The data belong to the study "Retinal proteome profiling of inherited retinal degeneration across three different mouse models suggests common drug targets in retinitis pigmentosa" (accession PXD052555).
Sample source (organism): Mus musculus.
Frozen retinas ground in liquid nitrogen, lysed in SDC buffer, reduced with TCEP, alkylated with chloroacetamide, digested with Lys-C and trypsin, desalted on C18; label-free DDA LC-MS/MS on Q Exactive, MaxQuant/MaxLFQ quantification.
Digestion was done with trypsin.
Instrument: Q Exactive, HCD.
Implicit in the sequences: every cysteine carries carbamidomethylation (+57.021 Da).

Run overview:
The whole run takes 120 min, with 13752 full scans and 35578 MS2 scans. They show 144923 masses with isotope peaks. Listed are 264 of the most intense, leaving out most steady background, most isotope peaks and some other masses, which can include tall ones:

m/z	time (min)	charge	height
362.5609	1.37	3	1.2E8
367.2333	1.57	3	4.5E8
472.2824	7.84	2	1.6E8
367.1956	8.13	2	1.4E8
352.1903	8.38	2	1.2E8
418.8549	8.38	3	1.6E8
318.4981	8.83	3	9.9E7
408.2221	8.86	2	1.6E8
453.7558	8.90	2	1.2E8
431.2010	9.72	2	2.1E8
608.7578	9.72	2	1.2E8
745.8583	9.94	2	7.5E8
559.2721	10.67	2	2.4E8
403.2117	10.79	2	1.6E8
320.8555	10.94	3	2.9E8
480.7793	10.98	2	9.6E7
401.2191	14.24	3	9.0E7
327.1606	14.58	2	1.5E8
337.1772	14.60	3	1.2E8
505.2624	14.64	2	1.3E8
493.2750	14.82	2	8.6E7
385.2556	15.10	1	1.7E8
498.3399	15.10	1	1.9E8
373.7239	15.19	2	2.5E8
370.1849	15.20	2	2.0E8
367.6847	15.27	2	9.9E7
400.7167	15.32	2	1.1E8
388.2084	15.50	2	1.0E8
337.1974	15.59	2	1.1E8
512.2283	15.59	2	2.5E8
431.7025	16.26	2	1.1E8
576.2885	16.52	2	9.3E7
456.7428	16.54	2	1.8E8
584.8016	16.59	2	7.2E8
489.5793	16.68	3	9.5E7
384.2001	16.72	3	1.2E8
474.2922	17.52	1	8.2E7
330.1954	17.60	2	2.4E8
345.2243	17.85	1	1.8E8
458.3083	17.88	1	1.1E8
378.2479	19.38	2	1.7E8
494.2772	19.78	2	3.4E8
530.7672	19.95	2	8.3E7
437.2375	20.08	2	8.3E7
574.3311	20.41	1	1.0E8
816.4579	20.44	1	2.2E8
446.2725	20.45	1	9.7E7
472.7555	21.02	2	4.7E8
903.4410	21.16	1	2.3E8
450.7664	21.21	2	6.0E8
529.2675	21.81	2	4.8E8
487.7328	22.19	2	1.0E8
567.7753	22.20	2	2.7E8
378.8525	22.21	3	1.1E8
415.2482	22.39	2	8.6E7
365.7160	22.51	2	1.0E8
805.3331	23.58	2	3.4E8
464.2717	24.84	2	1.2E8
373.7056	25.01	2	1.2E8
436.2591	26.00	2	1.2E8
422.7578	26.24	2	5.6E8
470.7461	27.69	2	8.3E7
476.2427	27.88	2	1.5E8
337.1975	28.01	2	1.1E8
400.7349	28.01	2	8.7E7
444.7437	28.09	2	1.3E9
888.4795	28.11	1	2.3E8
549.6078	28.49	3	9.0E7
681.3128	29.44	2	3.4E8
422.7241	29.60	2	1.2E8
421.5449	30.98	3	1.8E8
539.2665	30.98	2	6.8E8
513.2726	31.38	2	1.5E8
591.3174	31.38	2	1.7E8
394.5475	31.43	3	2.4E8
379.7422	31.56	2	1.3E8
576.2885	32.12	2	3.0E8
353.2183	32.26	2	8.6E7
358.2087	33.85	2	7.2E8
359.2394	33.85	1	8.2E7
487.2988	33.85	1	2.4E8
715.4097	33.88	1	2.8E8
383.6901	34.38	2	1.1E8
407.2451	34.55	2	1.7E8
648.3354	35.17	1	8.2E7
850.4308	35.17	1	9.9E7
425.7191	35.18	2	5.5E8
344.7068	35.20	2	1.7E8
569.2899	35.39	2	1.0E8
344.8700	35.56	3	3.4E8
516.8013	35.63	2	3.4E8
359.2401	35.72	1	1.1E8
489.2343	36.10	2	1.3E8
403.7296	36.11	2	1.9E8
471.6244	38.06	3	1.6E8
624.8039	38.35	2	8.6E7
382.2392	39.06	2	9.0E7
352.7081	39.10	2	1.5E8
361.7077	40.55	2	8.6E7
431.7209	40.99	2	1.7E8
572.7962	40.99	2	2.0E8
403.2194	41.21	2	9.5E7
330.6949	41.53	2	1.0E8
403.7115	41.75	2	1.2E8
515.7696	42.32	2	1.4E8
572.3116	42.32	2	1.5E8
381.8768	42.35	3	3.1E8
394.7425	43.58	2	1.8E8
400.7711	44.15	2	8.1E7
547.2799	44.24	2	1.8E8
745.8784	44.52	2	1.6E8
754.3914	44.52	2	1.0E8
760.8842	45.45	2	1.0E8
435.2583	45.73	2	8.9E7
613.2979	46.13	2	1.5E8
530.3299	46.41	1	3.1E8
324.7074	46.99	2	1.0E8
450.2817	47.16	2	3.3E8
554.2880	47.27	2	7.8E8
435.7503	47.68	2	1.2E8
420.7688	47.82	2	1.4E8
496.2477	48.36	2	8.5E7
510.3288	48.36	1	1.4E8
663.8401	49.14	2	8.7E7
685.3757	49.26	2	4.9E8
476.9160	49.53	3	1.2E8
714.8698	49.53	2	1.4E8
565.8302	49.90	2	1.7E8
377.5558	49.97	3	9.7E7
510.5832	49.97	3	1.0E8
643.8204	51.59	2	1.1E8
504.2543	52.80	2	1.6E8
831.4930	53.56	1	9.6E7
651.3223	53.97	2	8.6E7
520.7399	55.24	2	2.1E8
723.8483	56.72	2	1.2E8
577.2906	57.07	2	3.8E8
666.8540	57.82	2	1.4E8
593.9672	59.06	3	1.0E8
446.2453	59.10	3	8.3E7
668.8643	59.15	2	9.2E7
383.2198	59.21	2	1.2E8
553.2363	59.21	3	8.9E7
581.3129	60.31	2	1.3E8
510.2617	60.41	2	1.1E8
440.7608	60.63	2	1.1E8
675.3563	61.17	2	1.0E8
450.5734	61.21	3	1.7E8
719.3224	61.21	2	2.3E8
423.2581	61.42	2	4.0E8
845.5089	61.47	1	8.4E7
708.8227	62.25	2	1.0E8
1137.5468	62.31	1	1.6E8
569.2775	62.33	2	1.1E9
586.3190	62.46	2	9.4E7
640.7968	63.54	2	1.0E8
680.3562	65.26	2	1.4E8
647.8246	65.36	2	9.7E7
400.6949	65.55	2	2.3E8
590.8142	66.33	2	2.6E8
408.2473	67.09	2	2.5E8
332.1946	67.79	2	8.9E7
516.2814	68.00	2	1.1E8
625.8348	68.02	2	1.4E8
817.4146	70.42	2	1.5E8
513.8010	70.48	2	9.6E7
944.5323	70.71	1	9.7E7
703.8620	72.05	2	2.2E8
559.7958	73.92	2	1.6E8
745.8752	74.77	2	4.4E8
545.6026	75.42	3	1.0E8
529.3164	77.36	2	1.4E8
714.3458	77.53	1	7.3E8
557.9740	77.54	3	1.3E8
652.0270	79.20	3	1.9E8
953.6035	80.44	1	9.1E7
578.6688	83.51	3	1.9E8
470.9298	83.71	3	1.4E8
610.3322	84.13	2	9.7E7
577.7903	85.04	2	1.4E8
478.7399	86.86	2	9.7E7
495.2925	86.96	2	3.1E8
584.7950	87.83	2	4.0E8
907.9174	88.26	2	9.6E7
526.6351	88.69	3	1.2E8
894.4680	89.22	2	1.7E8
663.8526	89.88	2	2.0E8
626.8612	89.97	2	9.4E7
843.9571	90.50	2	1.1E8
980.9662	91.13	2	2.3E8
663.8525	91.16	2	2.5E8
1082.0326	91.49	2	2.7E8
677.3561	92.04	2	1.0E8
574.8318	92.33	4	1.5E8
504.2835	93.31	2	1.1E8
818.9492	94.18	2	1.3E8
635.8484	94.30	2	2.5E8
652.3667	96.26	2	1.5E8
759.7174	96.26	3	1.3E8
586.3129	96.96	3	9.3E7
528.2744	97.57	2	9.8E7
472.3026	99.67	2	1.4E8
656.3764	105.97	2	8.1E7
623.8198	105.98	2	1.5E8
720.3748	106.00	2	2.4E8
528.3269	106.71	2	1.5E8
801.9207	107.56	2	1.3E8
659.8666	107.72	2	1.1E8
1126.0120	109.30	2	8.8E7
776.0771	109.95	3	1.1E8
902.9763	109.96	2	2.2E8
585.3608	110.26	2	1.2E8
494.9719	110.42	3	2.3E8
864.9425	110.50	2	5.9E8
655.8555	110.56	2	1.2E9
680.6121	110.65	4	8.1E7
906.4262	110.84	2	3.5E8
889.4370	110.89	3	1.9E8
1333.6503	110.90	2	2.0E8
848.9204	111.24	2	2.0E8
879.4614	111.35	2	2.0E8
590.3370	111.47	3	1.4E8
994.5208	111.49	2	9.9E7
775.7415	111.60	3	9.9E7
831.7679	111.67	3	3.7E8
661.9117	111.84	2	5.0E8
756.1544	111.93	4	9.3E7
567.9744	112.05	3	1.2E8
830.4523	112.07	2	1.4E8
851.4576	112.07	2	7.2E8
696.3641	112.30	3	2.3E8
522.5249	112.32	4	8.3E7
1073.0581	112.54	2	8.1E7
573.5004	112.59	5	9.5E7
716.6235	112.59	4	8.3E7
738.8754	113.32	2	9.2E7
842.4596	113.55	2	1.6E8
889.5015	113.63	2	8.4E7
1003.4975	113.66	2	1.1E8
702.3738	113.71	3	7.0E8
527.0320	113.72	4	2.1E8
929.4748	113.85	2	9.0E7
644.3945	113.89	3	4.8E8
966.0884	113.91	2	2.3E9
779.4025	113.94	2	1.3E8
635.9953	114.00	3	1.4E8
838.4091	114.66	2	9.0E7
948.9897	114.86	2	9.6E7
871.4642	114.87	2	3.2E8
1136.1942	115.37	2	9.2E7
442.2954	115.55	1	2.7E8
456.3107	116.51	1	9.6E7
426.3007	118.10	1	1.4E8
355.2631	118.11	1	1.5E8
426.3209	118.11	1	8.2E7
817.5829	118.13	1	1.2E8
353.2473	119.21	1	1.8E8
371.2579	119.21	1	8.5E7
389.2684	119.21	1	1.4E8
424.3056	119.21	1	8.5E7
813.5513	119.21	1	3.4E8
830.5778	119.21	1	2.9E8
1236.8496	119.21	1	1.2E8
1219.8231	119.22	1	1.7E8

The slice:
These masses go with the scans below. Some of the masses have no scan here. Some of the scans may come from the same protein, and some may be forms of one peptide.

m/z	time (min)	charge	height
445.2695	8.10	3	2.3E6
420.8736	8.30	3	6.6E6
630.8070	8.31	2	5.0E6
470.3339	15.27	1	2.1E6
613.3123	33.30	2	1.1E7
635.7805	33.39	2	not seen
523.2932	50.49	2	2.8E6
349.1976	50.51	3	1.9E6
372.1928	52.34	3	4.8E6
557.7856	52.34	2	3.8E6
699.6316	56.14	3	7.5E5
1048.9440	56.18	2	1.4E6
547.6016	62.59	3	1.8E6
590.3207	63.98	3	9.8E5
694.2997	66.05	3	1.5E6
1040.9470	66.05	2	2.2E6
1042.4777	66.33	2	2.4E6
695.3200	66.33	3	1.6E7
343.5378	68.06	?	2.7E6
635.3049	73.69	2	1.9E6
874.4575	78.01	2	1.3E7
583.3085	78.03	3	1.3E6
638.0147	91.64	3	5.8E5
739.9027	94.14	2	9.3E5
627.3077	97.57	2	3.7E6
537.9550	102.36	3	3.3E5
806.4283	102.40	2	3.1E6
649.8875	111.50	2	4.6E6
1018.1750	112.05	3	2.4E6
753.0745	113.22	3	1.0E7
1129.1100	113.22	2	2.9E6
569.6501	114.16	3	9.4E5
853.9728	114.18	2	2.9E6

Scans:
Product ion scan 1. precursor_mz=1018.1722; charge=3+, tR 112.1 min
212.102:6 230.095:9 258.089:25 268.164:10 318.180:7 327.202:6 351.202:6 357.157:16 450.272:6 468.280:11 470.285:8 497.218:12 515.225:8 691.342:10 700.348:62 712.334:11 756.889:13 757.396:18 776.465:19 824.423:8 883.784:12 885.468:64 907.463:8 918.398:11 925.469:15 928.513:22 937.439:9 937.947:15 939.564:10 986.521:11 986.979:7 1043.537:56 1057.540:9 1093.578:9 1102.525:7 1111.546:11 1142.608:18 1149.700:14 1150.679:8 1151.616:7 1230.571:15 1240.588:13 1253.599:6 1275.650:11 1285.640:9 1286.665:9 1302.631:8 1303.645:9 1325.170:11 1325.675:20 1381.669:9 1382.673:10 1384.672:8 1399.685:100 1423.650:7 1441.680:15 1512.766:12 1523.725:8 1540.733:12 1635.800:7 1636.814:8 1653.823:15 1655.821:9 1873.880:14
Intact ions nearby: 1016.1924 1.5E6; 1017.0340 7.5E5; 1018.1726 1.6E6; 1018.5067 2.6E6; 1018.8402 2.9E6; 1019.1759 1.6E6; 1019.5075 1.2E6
Ions assigned:
230.095	PC-28 internal
258.089	PC internal
268.164	LGP internal
357.157	PCV internal
450.272	b5-18
468.280	b5
515.225	PCVGT internal
691.342	y13-18^2
700.348	y13^2
756.889	y14^2
757.396	y14^2 M+1
824.423	b10
885.468	y8
907.463	b11-18
925.469	b11
986.521	y9
1043.537	y10
1111.546	b12
1142.608	y11
1240.588	b13
1302.631	y12
1303.645	y12 M+1
1381.669	y13-18
1382.673	y13-17
1399.685	y13
1423.650	b16-18
1441.680	b16
1512.766	y14
1523.725	b17-17
1540.733	b17
1635.800	b18-18
1636.814	b18-17
1653.823	b18
Leading candidate: SLGPLGGGGQTWEGSGVLPCVGTPAEQALEK
Estimated confidence: 0.90
Source protein: Retinol-binding protein 3 (Rbp3, P49194)
Apparently also in the isolation window: EAGFPPGVVNIVPGYGPTAGAAISSHMDVDK/3 at m/z 1018.51, with y8 918.398, y10 1102.525, y12 1230.571, y19 1873.880

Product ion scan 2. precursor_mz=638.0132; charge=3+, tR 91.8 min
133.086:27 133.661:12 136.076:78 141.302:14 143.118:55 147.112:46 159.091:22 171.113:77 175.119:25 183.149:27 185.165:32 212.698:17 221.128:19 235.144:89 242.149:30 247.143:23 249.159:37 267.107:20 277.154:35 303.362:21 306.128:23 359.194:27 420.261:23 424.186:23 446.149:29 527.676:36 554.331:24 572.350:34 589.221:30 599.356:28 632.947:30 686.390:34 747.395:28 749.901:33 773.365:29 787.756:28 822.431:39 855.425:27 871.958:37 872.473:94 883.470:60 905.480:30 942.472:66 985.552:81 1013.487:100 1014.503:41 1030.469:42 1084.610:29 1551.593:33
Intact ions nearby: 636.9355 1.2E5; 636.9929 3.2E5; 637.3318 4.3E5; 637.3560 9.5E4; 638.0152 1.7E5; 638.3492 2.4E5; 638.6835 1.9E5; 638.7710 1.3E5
Ions assigned:
143.118	a2
147.112	y1
159.091	immonium W
171.113	b2
554.331	y5-18
572.350	y5
599.356	y10^2
686.390	y6
749.901	y13^2
872.473	y7
883.470	b17^2
985.552	y8
1084.610	y9
Leading candidate: VAVGSDADLVIWNPRATK
Estimated confidence: 0.99
Source protein: Dihydropyrimidinase-related protein 4 (Dpysl4, O35098)

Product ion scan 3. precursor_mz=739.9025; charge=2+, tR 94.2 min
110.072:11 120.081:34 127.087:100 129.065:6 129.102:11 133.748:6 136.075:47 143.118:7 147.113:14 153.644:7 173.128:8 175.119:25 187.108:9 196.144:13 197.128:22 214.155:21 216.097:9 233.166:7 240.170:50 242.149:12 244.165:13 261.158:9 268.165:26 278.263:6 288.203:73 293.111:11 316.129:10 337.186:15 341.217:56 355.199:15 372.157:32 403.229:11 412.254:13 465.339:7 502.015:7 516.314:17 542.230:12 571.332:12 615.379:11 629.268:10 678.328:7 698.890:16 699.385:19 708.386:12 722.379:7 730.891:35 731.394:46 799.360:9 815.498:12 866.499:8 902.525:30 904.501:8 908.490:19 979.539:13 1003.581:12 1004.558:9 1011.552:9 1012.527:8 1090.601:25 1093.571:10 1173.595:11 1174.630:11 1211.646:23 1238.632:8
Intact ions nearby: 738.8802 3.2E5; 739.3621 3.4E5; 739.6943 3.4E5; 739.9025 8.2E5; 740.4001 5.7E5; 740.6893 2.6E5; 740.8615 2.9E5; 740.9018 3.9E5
Ions assigned:
175.119	y1
214.155	a2
242.149	b2
288.203	y2
372.157	b3-17
403.229	y3
516.314	y4
615.379	y5
730.891	prec-18^2
731.394	prec-18^2 M+1
815.498	y7
902.525	y8
1003.581	y9
1090.601	y10
Leading candidate: QLM(+15.99)STSSLVLDLR
Estimated confidence: 0.90
Source protein: a variant or close relative of Retinol-binding protein 3 (Rbp3, P49194)

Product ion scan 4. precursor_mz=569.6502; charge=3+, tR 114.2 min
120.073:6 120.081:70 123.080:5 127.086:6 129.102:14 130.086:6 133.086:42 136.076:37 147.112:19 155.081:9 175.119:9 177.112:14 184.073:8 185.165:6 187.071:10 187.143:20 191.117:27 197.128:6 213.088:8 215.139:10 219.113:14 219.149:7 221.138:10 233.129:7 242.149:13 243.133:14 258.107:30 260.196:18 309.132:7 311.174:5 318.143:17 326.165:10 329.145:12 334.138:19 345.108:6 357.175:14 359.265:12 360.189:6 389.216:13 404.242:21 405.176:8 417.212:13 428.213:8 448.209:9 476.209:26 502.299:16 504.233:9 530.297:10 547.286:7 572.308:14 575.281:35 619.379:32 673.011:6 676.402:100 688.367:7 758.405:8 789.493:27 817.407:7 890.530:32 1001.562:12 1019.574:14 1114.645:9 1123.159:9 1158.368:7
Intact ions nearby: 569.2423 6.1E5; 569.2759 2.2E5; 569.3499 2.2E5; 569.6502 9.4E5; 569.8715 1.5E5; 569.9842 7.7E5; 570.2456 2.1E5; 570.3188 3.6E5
Ions assigned:
120.081	immonium F
127.086	GP-28 internal
129.102	y1-18
130.086	y1-17
136.076	immonium Y
147.112	y1
155.081	GP internal
187.071	AD internal
187.143	TL-28 internal
191.117	a2
197.128	TL-18 internal
215.139	TL internal
219.113	b2
242.149	AAV internal
243.133	LE internal
258.107	ADA internal
260.196	y2
318.143	GPY internal
329.145	ADAA internal
334.138	b3
357.175	DAAV internal
359.265	y3
360.189	PYV internal
405.176	b4
417.212	GPYV internal
476.209	b5
547.286	a6
575.281	b6
619.379	y5
676.402	y6
688.367	b7
789.493	y7
817.407	b8
890.530	y8
1001.562	y9-18
1019.574	y9
1114.645	y10-18
Leading candidate: FADAAVLETLGPYVLK
Estimated confidence: 0.99
Source protein: Retinol-binding protein 3 (Rbp3, P49194)

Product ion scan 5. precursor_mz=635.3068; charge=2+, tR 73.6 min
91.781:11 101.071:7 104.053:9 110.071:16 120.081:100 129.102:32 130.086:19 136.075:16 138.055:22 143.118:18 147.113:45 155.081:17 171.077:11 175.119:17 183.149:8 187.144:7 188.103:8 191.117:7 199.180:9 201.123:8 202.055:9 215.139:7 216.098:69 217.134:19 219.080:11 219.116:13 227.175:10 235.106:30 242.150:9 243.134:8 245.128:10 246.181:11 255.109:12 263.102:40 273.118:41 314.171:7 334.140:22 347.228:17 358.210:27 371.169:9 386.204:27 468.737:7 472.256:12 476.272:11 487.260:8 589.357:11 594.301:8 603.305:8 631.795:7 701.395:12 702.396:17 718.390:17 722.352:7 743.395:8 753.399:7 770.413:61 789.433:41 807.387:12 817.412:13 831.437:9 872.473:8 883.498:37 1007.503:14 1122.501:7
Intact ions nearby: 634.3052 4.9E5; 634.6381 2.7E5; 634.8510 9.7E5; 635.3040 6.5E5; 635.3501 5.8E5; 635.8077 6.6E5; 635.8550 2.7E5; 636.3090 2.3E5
Ions assigned:
104.053	immonium M
120.081	immonium F
129.102	y1-18
130.086	y1-17
147.113	y1
235.106	a2
246.181	y2
263.102	b2
314.171	AEL internal
334.140	b3
347.228	y3
468.737	y8^2
476.272	y4
589.357	y5
603.305	prec-64^2
718.390	y6
789.433	y7
872.473	y8-64
1007.503	y9
Leading candidate: FDAM(+15.99)AELETVK
Estimated confidence: 0.99
Source protein: Retinol-binding protein 3 (Rbp3, P49194)

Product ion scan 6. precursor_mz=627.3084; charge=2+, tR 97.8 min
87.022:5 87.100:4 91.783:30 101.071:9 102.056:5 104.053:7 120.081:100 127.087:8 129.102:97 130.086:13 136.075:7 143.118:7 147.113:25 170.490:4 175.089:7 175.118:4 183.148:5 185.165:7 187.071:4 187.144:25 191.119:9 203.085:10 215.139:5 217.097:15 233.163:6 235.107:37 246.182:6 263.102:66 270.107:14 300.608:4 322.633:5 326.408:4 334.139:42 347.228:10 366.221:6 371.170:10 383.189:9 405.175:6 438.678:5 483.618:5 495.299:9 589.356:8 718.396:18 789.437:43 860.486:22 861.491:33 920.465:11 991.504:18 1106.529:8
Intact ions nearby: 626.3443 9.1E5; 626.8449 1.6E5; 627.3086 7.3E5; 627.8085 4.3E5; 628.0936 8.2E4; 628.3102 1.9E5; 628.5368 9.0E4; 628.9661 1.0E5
Relative to scan 5, this peptide measures about 16.00 Da lighter. Shared peaks include that scan's b2, b3, y1, y2, y3, y5, y6 and y7. Moved by the same mass: scan 5's y9 to 991.504.
Ions assigned:
102.056	immonium E
104.053	immonium M
120.081	immonium F
129.102	y1-18
130.086	y1-17
147.113	y1
175.089	AM-28 internal
187.071	DA internal
203.085	AM internal
235.107	a2
246.182	y2
263.102	b2
334.139	b3
347.228	y3
589.356	y5
718.396	y6
789.437	y7
920.465	y8
991.504	y9
1106.529	y10
Leading candidate: FDAMAELETVK
Estimated confidence: 0.99
Source protein: Retinol-binding protein 3 (Rbp3, P49194)

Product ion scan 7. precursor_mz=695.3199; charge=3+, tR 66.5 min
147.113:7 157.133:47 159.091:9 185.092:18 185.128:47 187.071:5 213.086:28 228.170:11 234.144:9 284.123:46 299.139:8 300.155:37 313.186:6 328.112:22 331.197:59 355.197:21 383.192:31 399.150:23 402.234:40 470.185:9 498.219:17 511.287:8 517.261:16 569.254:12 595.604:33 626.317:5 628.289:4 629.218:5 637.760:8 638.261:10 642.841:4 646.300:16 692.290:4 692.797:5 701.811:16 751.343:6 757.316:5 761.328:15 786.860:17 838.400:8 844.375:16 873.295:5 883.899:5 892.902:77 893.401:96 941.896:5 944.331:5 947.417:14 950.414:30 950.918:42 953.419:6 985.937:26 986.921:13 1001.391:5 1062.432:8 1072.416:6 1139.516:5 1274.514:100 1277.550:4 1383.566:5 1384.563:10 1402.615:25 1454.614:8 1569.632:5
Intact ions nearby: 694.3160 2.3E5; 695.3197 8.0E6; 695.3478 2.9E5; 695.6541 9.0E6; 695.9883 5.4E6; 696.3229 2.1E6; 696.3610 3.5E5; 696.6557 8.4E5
Ions assigned:
147.113	y1
157.133	a2
159.091	immonium W
185.092	PS internal
185.128	b2
187.071	AD internal
213.086	DP internal
228.170	VK internal
234.144	y2
284.123	ADP internal
300.155	b3
313.186	y3-18
328.112	DPD internal
331.197	y3
383.192	PDAV internal
399.150	ADPD internal
402.234	y4
511.287	PDAVK internal
517.261	y5
595.604	y16^3
628.289	y6-18
629.218	PDDWD internal
637.760	y11^2
638.261	y11^2 M+1
646.300	y6
692.797	y12-18^2
701.811	y12^2
751.343	y13^2
761.328	y7
786.860	y14^2
844.375	y15^2
883.899	y16-18^2
892.902	y16^2
893.401	y16^2 M+1
941.896	y17-17^2
947.417	y8
950.414	y17^2
950.918	y17^2 M+1
985.937	y18^2
1062.432	y9
1274.514	y11
1402.615	y12
Leading candidate: IADPDAVKPDDWDEDAPSK
Estimated confidence: 0.99
Source protein: Calnexin (Canx, P35564)

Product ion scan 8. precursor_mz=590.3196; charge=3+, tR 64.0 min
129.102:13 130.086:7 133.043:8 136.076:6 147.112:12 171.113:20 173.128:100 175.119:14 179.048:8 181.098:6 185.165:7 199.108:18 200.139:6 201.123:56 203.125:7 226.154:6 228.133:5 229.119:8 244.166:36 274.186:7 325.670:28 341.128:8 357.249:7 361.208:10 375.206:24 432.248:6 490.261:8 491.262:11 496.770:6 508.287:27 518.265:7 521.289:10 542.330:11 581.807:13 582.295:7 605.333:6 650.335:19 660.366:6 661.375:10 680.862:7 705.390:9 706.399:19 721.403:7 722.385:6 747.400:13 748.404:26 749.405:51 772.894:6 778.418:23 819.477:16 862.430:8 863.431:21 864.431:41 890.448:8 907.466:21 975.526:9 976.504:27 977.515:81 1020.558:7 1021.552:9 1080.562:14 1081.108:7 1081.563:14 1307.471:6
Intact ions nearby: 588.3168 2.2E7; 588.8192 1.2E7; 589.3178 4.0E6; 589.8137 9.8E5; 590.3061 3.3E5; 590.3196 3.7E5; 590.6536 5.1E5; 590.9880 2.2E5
Ions assigned:
136.076	immonium Y
175.119	y1
200.139	a2
228.133	b2
325.670	b5^2
361.208	y6^2
375.206	b6^2
491.262	y4-17
508.287	y4
521.289	b4
581.807	b10^2
650.335	b5
721.403	y6
749.405	b6
778.418	y7
890.448	y8-17
907.466	y8
1020.558	y9
Leading candidate: NIRHEVLEGNVGYLR
Estimated confidence: 0.99
Source protein: Retinol-binding protein 3 (Rbp3, P49194)

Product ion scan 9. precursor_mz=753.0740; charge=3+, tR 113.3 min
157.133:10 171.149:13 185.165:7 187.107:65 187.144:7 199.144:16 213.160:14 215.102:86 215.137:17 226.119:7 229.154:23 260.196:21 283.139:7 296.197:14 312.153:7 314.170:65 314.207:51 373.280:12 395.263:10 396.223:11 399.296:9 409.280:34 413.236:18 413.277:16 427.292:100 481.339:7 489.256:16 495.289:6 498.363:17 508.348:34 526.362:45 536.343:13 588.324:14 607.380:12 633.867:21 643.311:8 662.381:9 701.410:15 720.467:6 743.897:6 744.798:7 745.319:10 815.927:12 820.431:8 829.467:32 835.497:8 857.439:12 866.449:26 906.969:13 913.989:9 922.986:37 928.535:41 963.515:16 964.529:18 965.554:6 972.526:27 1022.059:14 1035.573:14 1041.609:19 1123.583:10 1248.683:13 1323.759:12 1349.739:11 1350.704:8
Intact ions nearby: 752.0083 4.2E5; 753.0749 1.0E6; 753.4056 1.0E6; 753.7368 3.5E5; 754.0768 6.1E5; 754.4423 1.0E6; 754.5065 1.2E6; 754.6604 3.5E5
Ions assigned:
171.149	VV-28 internal
185.165	VL-28 internal
187.107	a2
187.144	y3^2
199.144	VV internal
213.160	VL internal
215.102	b2
215.137	LT internal
260.196	y2
296.197	VLT-18 internal
314.170	b3
314.207	VLT internal
373.280	y3
413.236	b4
413.277	VVLT internal
536.343	y4
607.380	y5
720.467	y6
743.897	y14^2
815.927	y16^2
835.497	y7
857.439	y17-18^2
866.449	y17^2
913.989	y18-18^2
922.986	y18^2
963.515	y19-18^2
964.529	y8
972.526	y19^2
1022.059	y20^2
1035.573	y9
1123.583	b12
1248.683	y12
1349.739	y13
Leading candidate: DVVVLTSGHTGGVAEDIAYILK
Estimated confidence: 0.99
Source protein: Retinol-binding protein 3 (Rbp3, P49194)

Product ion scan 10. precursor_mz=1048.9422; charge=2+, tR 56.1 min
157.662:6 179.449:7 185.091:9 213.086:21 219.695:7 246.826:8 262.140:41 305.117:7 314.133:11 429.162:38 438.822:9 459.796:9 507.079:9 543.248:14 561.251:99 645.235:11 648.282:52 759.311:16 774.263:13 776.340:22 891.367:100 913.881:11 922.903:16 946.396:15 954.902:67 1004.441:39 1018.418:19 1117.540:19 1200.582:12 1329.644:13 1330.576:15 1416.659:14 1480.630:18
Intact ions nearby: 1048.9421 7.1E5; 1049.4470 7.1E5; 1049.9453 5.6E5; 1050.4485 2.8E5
Ions assigned:
185.091	SP internal
213.086	PD internal
262.140	y2
314.133	PDT internal
429.162	PDTD internal
561.251	y5
645.235	PDTDSE internal
648.282	y6
759.311	y7-17
776.340	y7
891.367	y8
922.903	y17-64^2
946.396	y17-17^2
954.902	y17^2
1117.540	y10
Leading candidate: TSPDTDSEM(+15.99)LIDQSPSDDK
Estimated confidence: 0.99
Source protein: Soluble lamin-associated protein of 75 kDa (Fam169a, Q5XG69)

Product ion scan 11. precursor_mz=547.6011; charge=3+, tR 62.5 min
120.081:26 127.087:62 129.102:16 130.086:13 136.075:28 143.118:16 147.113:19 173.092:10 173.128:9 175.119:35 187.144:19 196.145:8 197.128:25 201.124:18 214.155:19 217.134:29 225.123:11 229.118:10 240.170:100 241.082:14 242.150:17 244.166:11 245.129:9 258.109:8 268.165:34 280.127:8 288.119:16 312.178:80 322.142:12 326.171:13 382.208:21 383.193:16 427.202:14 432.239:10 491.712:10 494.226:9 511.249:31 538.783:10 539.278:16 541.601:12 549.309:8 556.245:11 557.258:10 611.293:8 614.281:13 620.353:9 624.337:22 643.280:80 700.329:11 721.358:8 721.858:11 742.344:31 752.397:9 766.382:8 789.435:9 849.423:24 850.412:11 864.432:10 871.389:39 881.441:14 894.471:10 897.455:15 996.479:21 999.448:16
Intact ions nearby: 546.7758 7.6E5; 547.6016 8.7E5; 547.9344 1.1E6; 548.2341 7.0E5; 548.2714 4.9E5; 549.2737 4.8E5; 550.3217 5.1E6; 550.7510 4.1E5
Ions assigned:
175.119	y1
214.155	a2
225.123	b2-17
242.150	b2
288.119	TAD internal
312.178	y2
322.142	y5^2
326.171	b3-17
427.202	y3
491.712	y8-17^2
511.249	b5-18
541.601	prec-18^3
556.245	y4
614.281	y10^2
624.337	b6-18
643.280	y5
700.329	y12^2
742.344	y6
752.397	b7-18
871.389	y7
881.441	b8-18
999.448	y8
Leading candidate: QLTADLQEVSEDHR
Estimated confidence: 0.99
Source protein: Retinol-binding protein 3 (Rbp3, P49194)

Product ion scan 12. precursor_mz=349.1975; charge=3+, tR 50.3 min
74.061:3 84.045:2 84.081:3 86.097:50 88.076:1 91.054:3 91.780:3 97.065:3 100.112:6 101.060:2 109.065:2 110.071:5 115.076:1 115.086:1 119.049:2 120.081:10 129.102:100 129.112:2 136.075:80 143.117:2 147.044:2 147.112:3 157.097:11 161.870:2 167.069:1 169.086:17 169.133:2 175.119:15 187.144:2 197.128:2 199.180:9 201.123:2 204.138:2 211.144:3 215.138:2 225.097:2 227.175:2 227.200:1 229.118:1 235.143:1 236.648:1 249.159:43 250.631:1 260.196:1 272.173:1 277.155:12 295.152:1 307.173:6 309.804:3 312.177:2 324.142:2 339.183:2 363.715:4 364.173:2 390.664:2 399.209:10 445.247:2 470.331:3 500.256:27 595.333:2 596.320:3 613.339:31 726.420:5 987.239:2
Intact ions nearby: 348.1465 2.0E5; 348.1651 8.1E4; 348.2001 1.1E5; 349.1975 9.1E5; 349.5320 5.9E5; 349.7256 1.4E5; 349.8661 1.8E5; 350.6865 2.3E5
Ions assigned:
74.061	immonium T
86.097	immonium L/I
110.071	immonium H
129.102	a2
129.112	immonium R
136.075	immonium Y
157.097	b2
175.119	y1
187.144	LT-28 internal
197.128	LT-18 internal
199.180	LL-28 internal
215.138	LT internal
225.097	SH internal
227.175	LL internal
249.159	YL-28 internal
250.631	y4^2
277.155	YL internal
295.152	y2-17
307.173	y5^2
312.177	y2
363.715	y6^2
399.209	y3
445.247	y7^2
500.256	y4
595.333	y5-18
613.339	y5
726.420	y6
Leading candidate: GVYLLTSHR
Estimated confidence: 0.99
Source protein: Retinol-binding protein 3 (Rbp3, P49194)

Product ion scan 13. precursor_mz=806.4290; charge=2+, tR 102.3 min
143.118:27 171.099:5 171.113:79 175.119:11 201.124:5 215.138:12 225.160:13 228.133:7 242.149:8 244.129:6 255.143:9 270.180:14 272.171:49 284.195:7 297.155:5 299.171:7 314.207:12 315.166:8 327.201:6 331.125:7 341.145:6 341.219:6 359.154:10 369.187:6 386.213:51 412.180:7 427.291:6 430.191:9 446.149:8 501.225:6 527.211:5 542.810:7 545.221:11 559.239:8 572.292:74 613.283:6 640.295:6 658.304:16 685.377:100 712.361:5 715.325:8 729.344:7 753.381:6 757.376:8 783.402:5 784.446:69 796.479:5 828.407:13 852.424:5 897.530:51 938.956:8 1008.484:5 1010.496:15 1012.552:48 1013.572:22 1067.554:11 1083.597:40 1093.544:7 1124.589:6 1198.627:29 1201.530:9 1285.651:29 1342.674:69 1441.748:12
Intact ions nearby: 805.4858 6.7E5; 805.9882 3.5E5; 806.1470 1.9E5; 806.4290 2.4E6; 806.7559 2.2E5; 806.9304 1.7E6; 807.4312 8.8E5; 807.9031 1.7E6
Against scan 2, this peptide measures about 300.17 Da lighter. The peaks in common include scan 2's b2. Moved by the same mass: that scan's y5 to 272.171 (y2 here), y6 to 386.213 (y3 here), y7 to 572.292 (y4 here), y8 to 685.377 (y5 here), y9 to 784.446 (y6 here).
Ions assigned:
143.118	a2
171.113	b2
175.119	y1
228.133	AVG internal
244.129	VGS internal
255.143	y2-17
270.180	b3
272.171	y2
315.166	AVGS internal
327.201	b4
331.125	GSDA internal
359.154	VGSD internal
369.187	y3-17
386.213	y3
572.292	y4
685.377	y5
715.325	b8
784.446	y6
828.407	b9
897.530	y7
1012.552	y8
1083.597	y9
1198.627	y10
1285.651	y11
1342.674	y12
1441.748	y13
Leading candidate: VAVGSDADLVIWNPR
Estimated confidence: 0.99
Source protein: Dihydropyrimidinase-related protein 4 (Dpysl4, O35098)

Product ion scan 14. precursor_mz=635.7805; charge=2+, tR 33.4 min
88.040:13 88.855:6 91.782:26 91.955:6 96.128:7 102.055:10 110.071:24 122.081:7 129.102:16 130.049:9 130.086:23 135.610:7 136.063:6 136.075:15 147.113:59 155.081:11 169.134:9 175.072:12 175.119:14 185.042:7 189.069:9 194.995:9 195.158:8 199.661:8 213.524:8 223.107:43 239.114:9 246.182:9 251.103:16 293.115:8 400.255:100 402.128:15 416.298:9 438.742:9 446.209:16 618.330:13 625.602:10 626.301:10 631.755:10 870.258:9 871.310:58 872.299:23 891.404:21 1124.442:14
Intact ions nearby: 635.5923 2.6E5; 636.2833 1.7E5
Ions assigned:
88.040	immonium D
102.055	immonium E
129.102	y1-18
130.086	y1-17
136.075	immonium Y
147.113	y1
155.081	PG internal
223.107	a2
246.182	y2
251.103	b2
400.255	y4
402.128	b3
871.310	b7
1124.442	b10
Leading candidate: SYEPQEDPGVK and a sodium ion in place of a proton (+21.982 Da), position not fixed by the fragments
Estimated confidence: 0.90
Source protein: Transaldolase (Taldo1, Q93092)

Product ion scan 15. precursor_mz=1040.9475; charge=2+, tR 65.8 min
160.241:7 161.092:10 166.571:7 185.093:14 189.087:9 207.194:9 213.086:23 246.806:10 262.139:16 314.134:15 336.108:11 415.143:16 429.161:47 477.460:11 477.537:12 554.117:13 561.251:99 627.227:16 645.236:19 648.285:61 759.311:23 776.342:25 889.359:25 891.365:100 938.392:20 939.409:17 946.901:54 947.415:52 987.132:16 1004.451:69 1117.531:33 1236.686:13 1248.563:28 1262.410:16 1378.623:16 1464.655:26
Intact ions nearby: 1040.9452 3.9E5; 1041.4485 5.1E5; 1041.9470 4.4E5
Relative to scan 10, this peptide measures about 15.99 Da lighter. Recurring here: scan 10's y2, y5, y6, y7, y8 and y10. Moved by the same mass, divided by the ion's charge: scan 10's y17^2 to 946.901.
Ions assigned:
161.092	a2
185.093	SP internal
189.087	b2
213.086	PD internal
262.139	y2
314.134	PDT internal
415.143	PSDD internal
429.161	PDTD internal
561.251	y5
645.236	PDTDSE internal
648.285	y6
759.311	y7-17
776.342	y7
889.359	y16-18^2
891.365	y8
938.392	y17-17^2
946.901	y17^2
1004.451	y9
1117.531	y10
1248.563	y11
1464.655	y13
Leading candidate: TSPDTDSEMLIDQSPSDDK
Estimated confidence: 0.99
Source protein: Soluble lamin-associated protein of 75 kDa (Fam169a, Q5XG69)

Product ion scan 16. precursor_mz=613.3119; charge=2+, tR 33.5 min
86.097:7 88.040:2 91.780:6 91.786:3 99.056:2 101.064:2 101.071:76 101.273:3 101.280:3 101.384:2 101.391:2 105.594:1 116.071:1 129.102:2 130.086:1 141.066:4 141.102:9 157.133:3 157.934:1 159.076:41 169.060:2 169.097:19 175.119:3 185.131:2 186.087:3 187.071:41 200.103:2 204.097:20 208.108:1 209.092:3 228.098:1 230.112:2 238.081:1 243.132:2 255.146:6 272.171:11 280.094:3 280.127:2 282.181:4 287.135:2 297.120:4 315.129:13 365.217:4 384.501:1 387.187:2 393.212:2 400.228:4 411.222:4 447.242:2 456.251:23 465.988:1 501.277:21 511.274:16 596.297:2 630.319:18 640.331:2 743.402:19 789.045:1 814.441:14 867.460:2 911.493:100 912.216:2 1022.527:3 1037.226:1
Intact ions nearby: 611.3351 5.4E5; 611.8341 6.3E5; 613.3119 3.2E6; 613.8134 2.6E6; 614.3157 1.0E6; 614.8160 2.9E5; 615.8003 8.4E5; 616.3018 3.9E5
Ions assigned:
86.097	immonium L/I
88.040	a1
101.071	immonium Q
141.102	PA-28 internal
159.076	a2
169.060	b2-18
169.097	PA internal
175.119	y1
187.071	b2
200.103	AQ internal
230.112	TQ internal
243.132	LE internal
255.146	y2-17
272.171	y2
282.181	PAL internal
287.135	a3
297.120	b3-18
315.129	b3
400.228	y3
411.222	PALE internal
447.242	y8-18^2
456.251	y8^2
501.277	y4
511.274	y9-18^2
596.297	b6
630.319	y5
640.331	PALETQ internal
743.402	y6
814.441	y7
911.493	y8
1022.527	y9-17
Leading candidate: DAQPALETQPR
Estimated confidence: 0.99
Source protein: Soluble lamin-associated protein of 75 kDa (Fam169a, Q5XG69)

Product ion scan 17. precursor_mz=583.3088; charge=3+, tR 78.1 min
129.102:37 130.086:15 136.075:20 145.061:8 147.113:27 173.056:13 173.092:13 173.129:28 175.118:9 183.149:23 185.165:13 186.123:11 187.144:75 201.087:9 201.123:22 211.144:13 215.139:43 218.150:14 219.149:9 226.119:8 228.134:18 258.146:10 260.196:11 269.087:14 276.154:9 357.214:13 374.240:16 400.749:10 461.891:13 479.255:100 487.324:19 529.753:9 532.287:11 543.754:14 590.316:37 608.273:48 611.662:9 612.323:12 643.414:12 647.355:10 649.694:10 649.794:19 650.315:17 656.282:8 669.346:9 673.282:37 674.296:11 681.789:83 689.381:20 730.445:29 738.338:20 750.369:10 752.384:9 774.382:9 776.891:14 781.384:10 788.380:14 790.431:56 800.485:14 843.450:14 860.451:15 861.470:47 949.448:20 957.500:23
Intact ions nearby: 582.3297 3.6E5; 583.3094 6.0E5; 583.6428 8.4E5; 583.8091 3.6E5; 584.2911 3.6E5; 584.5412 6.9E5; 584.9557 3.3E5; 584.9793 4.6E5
Ions assigned:
129.102	y1-18
130.086	y1-17
147.113	y1
187.144	a2
215.139	b2
258.146	y2-18
276.154	y2
590.316	y5
689.381	y6
788.380	b8
790.431	y7
843.450	y8-18
861.470	y8
Leading candidate: TLLGSSDNVATVSNIEK
Estimated confidence: 0.99
Source protein: Soluble lamin-associated protein of 75 kDa (Fam169a, Q5XG69)
Apparently also in the isolation window: TREGNDLYHEM(+15.99)IESGVINLK/4 at m/z 584.29, with y2 260.196, y3 374.240, y4 487.324, y6 643.414, y7 730.445

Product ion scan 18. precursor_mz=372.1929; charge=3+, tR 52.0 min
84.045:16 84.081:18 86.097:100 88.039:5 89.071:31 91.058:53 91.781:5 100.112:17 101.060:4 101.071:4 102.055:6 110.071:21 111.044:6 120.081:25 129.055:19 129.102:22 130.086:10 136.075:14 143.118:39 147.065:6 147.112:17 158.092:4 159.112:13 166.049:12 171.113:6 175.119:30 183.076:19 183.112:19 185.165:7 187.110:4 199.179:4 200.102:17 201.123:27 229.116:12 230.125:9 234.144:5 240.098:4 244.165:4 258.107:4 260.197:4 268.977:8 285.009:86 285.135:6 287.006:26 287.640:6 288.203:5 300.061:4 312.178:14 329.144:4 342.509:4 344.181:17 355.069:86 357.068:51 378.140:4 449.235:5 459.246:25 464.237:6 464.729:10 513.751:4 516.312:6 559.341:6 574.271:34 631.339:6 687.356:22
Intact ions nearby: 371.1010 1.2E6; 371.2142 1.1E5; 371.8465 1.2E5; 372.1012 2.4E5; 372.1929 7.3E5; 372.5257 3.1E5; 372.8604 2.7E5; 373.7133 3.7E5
Ions assigned:
84.045	immonium E-18
86.097	immonium L/I
88.039	immonium D
101.071	immonium Q
102.055	immonium E
110.071	immonium H
120.081	immonium F
158.092	y1-17
175.119	y1
183.076	b2-17
200.102	b2
230.125	y3^2
287.640	y4^2
312.178	y2
329.144	b3
344.181	y5^2
449.235	y7-18^2
459.246	y3
513.751	y8-17^2
574.271	y4
687.356	y5
Leading candidate: AQEVLDFHR
Estimated confidence: 0.99
Source protein: Retinol-binding protein 3 (Rbp3, P49194)

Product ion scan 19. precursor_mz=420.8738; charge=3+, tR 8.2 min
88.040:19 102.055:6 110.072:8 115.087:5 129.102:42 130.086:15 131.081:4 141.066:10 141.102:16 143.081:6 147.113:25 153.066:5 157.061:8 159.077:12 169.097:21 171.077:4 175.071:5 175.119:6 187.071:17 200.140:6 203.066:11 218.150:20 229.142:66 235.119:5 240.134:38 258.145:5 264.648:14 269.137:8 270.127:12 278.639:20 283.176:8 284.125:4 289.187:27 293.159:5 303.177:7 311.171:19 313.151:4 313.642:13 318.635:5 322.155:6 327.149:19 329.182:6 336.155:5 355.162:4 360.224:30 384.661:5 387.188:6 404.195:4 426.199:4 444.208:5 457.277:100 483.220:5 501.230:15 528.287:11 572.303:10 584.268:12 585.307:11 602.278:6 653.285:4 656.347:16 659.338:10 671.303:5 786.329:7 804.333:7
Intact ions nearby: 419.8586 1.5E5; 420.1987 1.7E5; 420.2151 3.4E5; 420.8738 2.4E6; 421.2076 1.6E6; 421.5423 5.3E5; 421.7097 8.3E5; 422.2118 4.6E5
Ions assigned:
88.040	immonium D
102.055	immonium E
115.087	AA-28 internal
129.102	y1-18
130.086	y1-17
131.081	GT-28 internal
141.066	GT-18 internal
141.102	PA-28 internal
143.081	AA internal
147.113	y1
159.077	GT internal
169.097	PA internal
175.071	SD-28 internal
187.071	EG internal
200.140	y2-18
203.066	SD internal
218.150	y2
229.142	y5^2
240.134	b2-18
258.145	b2
284.125	DPA internal
289.187	y3
311.171	PAAA internal
336.155	b7-18^2
355.162	DPAA internal
360.224	y4
387.188	b3
426.199	b4-18
444.208	b4
457.277	y5
483.220	b5-18
501.230	b5
572.303	y6
584.268	b6-18
602.278	b6
659.338	y7
671.303	b7-18
786.329	b8-18
804.333	b8
Leading candidate: KEEGGTSDPAAAK
Estimated confidence: 0.99
Source protein: Complexin-4 (Cplx4, Q80WM3)

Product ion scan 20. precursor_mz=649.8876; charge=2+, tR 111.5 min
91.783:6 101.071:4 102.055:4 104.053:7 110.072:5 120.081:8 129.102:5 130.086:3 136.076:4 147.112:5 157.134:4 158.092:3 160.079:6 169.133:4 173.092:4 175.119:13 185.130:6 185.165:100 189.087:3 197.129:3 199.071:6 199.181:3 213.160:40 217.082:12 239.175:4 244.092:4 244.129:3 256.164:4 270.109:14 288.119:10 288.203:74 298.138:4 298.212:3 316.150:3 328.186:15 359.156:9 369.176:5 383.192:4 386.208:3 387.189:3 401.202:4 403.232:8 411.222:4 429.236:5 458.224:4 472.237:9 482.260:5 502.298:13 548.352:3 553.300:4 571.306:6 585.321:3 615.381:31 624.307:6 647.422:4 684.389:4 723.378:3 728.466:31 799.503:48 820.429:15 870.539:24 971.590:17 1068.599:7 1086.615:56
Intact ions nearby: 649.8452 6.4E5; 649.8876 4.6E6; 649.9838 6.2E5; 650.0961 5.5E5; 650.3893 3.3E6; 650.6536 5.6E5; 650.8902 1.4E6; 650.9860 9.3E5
Ions assigned:
157.134	AL-28 internal
158.092	y1-17
173.092	TA internal
175.119	y1
185.130	AL internal
185.165	a2
189.087	DT-28 internal
199.071	DT-18 internal
213.160	b2
217.082	DT internal
244.129	TAA internal
256.164	AAL internal
270.109	DTA-18 internal
288.119	DTA internal
288.203	y2
298.138	VDT-18 internal
298.212	ALI internal
316.150	VDT internal
328.186	b3
359.156	DTAA internal
386.208	y3-17
387.189	VDTA internal
403.232	y3
411.222	b4-18
429.236	b4
482.260	b5-18
502.298	y4
553.300	b6-18
571.306	b6
615.381	y5
684.389	b7
728.466	y6
799.503	y7
870.539	y8
971.590	y9
1068.599	y10-18
1086.615	y10
Leading candidate: LVDTAALIVDLR
Estimated confidence: 0.99
Source protein: Retinol-binding protein 3 (Rbp3, P49194)

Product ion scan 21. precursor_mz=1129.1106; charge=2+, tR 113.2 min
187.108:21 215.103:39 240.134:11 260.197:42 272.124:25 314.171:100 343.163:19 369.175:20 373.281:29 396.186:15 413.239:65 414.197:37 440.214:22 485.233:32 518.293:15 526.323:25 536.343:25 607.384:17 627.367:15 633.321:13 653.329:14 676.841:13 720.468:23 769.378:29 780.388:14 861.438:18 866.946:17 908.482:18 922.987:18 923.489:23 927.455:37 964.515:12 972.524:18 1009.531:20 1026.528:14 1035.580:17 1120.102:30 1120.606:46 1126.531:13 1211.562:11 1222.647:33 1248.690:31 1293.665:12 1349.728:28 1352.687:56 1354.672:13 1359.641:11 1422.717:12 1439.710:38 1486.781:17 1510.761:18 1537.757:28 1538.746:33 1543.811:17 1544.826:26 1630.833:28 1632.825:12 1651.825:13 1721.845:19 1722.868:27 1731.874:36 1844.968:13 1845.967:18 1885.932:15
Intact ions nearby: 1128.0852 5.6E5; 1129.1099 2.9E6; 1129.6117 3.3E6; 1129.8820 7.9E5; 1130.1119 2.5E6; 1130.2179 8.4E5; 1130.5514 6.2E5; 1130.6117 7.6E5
Same neutral mass as scan 9, in a different charge state and at about the same time. The peaks in common include that scan's y4, y5, y6, y9, y12, y13, y18^2 and y19^2.
Ions assigned:
187.108	a2
215.103	b2
260.197	y2
314.171	b3
373.281	y3
413.239	b4
526.323	b5
536.343	y4
607.384	y5
627.367	b6
720.468	y6
769.378	b16^2
861.438	b18^2
908.482	b9
922.987	y18^2
923.489	y18^2 M+1
972.524	y19^2
1009.531	b10
1035.580	y9
1120.102	prec-18^2
1120.606	prec-17^2
1222.647	b13
1248.690	y12
1293.665	b14
1349.728	y13
1422.717	b15
1486.781	y14
1537.757	b16
1543.811	y15
1544.826	y15 M+1
1630.833	y16
1632.825	b17-18
1721.845	b18
1731.874	y17
1844.968	y18
1845.967	y18 M+1
Leading candidate: DVVVLTSGHTGGVAEDIAYILK
Estimated confidence: 0.99
Source protein: Retinol-binding protein 3 (Rbp3, P49194)

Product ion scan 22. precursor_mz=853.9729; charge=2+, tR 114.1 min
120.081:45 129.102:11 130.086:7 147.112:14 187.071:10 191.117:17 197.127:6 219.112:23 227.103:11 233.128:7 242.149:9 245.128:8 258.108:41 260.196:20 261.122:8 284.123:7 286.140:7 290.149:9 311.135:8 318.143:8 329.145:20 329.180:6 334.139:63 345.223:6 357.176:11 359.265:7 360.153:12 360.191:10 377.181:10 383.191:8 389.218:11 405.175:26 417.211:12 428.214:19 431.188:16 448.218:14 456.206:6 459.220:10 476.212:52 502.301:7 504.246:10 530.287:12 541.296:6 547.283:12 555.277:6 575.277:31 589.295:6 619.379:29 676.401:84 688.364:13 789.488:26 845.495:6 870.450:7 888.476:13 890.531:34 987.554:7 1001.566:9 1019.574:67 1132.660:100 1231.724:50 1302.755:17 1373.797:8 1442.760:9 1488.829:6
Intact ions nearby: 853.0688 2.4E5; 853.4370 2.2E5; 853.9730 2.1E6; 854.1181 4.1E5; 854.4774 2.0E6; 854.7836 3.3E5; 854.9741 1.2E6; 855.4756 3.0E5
The same neutral mass as scan 4, at another charge and at about the same time. Recurring here: scan 4's y1, y2, y3, y5, y6, y7, y8 and y9.
Ions assigned:
120.081	immonium F
129.102	y1-18
130.086	y1-17
147.112	y1
187.071	AD internal
191.117	a2
219.112	b2
233.128	PY-28 internal
242.149	AAV internal
258.108	ADA internal
260.196	y2
261.122	PY internal
318.143	GPY internal
329.145	ADAA internal
334.139	b3
357.176	DAAV internal
359.265	y3
360.191	PYV internal
377.181	a4
405.175	b4
417.211	GPYV internal
448.218	a5
476.212	b5
547.283	a6
575.277	b6
619.379	y5
676.401	y6
688.364	b7
789.488	y7
890.531	y8
1001.566	y9-18
1019.574	y9
1132.660	y10
1231.724	y11
1302.755	y12
1373.797	y13
1488.829	y14
Leading candidate: FADAAVLETLGPYVLK
Estimated confidence: 0.99
Source protein: Retinol-binding protein 3 (Rbp3, P49194)

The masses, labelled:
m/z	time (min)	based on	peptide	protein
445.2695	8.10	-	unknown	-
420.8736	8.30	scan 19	KEEGGTSDPAAAK	Cplx4
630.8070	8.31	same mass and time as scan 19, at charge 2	KEEGGTSDPAAAK	Cplx4
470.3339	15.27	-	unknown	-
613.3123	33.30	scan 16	DAQPALETQPR	Fam169a
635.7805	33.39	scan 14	SYEPQEDPGVK and a sodium ion in place of a proton (+21.982 Da), position not fixed by the fragments	Taldo1
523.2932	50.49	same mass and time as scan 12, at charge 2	GVYLLTSHR	Rbp3
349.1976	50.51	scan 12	GVYLLTSHR	Rbp3
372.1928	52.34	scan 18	AQEVLDFHR	Rbp3
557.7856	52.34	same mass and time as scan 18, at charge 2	AQEVLDFHR	Rbp3
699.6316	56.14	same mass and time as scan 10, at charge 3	TSPDTDSEM(+15.99)LIDQSPSDDK	Fam169a
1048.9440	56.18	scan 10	TSPDTDSEM(+15.99)LIDQSPSDDK	Fam169a
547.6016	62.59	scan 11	QLTADLQEVSEDHR	Rbp3
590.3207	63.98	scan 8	NIRHEVLEGNVGYLR	Rbp3
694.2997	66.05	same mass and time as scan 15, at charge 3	TSPDTDSEMLIDQSPSDDK	Fam169a
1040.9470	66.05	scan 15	TSPDTDSEMLIDQSPSDDK	Fam169a
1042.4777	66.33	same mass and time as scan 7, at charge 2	IADPDAVKPDDWDEDAPSK	Canx
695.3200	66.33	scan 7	IADPDAVKPDDWDEDAPSK	Canx
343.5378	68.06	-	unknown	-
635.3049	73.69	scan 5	FDAM(+15.99)AELETVK	Rbp3
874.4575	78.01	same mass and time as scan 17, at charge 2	TLLGSSDNVATVSNIEK	Fam169a
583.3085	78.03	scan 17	TLLGSSDNVATVSNIEK	Fam169a
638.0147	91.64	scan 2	VAVGSDADLVIWNPRATK	Dpysl4
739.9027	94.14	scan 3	QLM(+15.99)STSSLVLDLR	a variant or close relative of Rbp3
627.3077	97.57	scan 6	FDAMAELETVK	Rbp3
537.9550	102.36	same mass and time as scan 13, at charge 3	VAVGSDADLVIWNPR	Dpysl4
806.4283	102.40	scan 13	VAVGSDADLVIWNPR	Dpysl4
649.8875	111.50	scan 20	LVDTAALIVDLR	Rbp3
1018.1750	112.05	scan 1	SLGPLGGGGQTWEGSGVLPCVGTPAEQALEK	Rbp3
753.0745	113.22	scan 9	DVVVLTSGHTGGVAEDIAYILK	Rbp3
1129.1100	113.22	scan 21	DVVVLTSGHTGGVAEDIAYILK	Rbp3
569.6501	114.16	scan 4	FADAAVLETLGPYVLK	Rbp3
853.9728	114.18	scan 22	FADAAVLETLGPYVLK	Rbp3

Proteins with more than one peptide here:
- Scans 1, 3, 4, 5, 6, 8, 9, 11, 12, 18, 20, 21 and 22: 10 peptides of Retinol-binding protein 3 (Rbp3, P49194) or of its close relatives.
- Scans 2 and 13: 2 peptides of Dihydropyrimidinase-related protein 4 (Dpysl4, O35098). These scans cover residues 401-418 of its 572 residues.
- Scans 10, 15, 16 and 17: 3 peptides of Soluble lamin-associated protein of 75 kDa (Fam169a, Q5XG69). These scans cover residues 400-410, 486-504 and 519-535 of its 665 residues.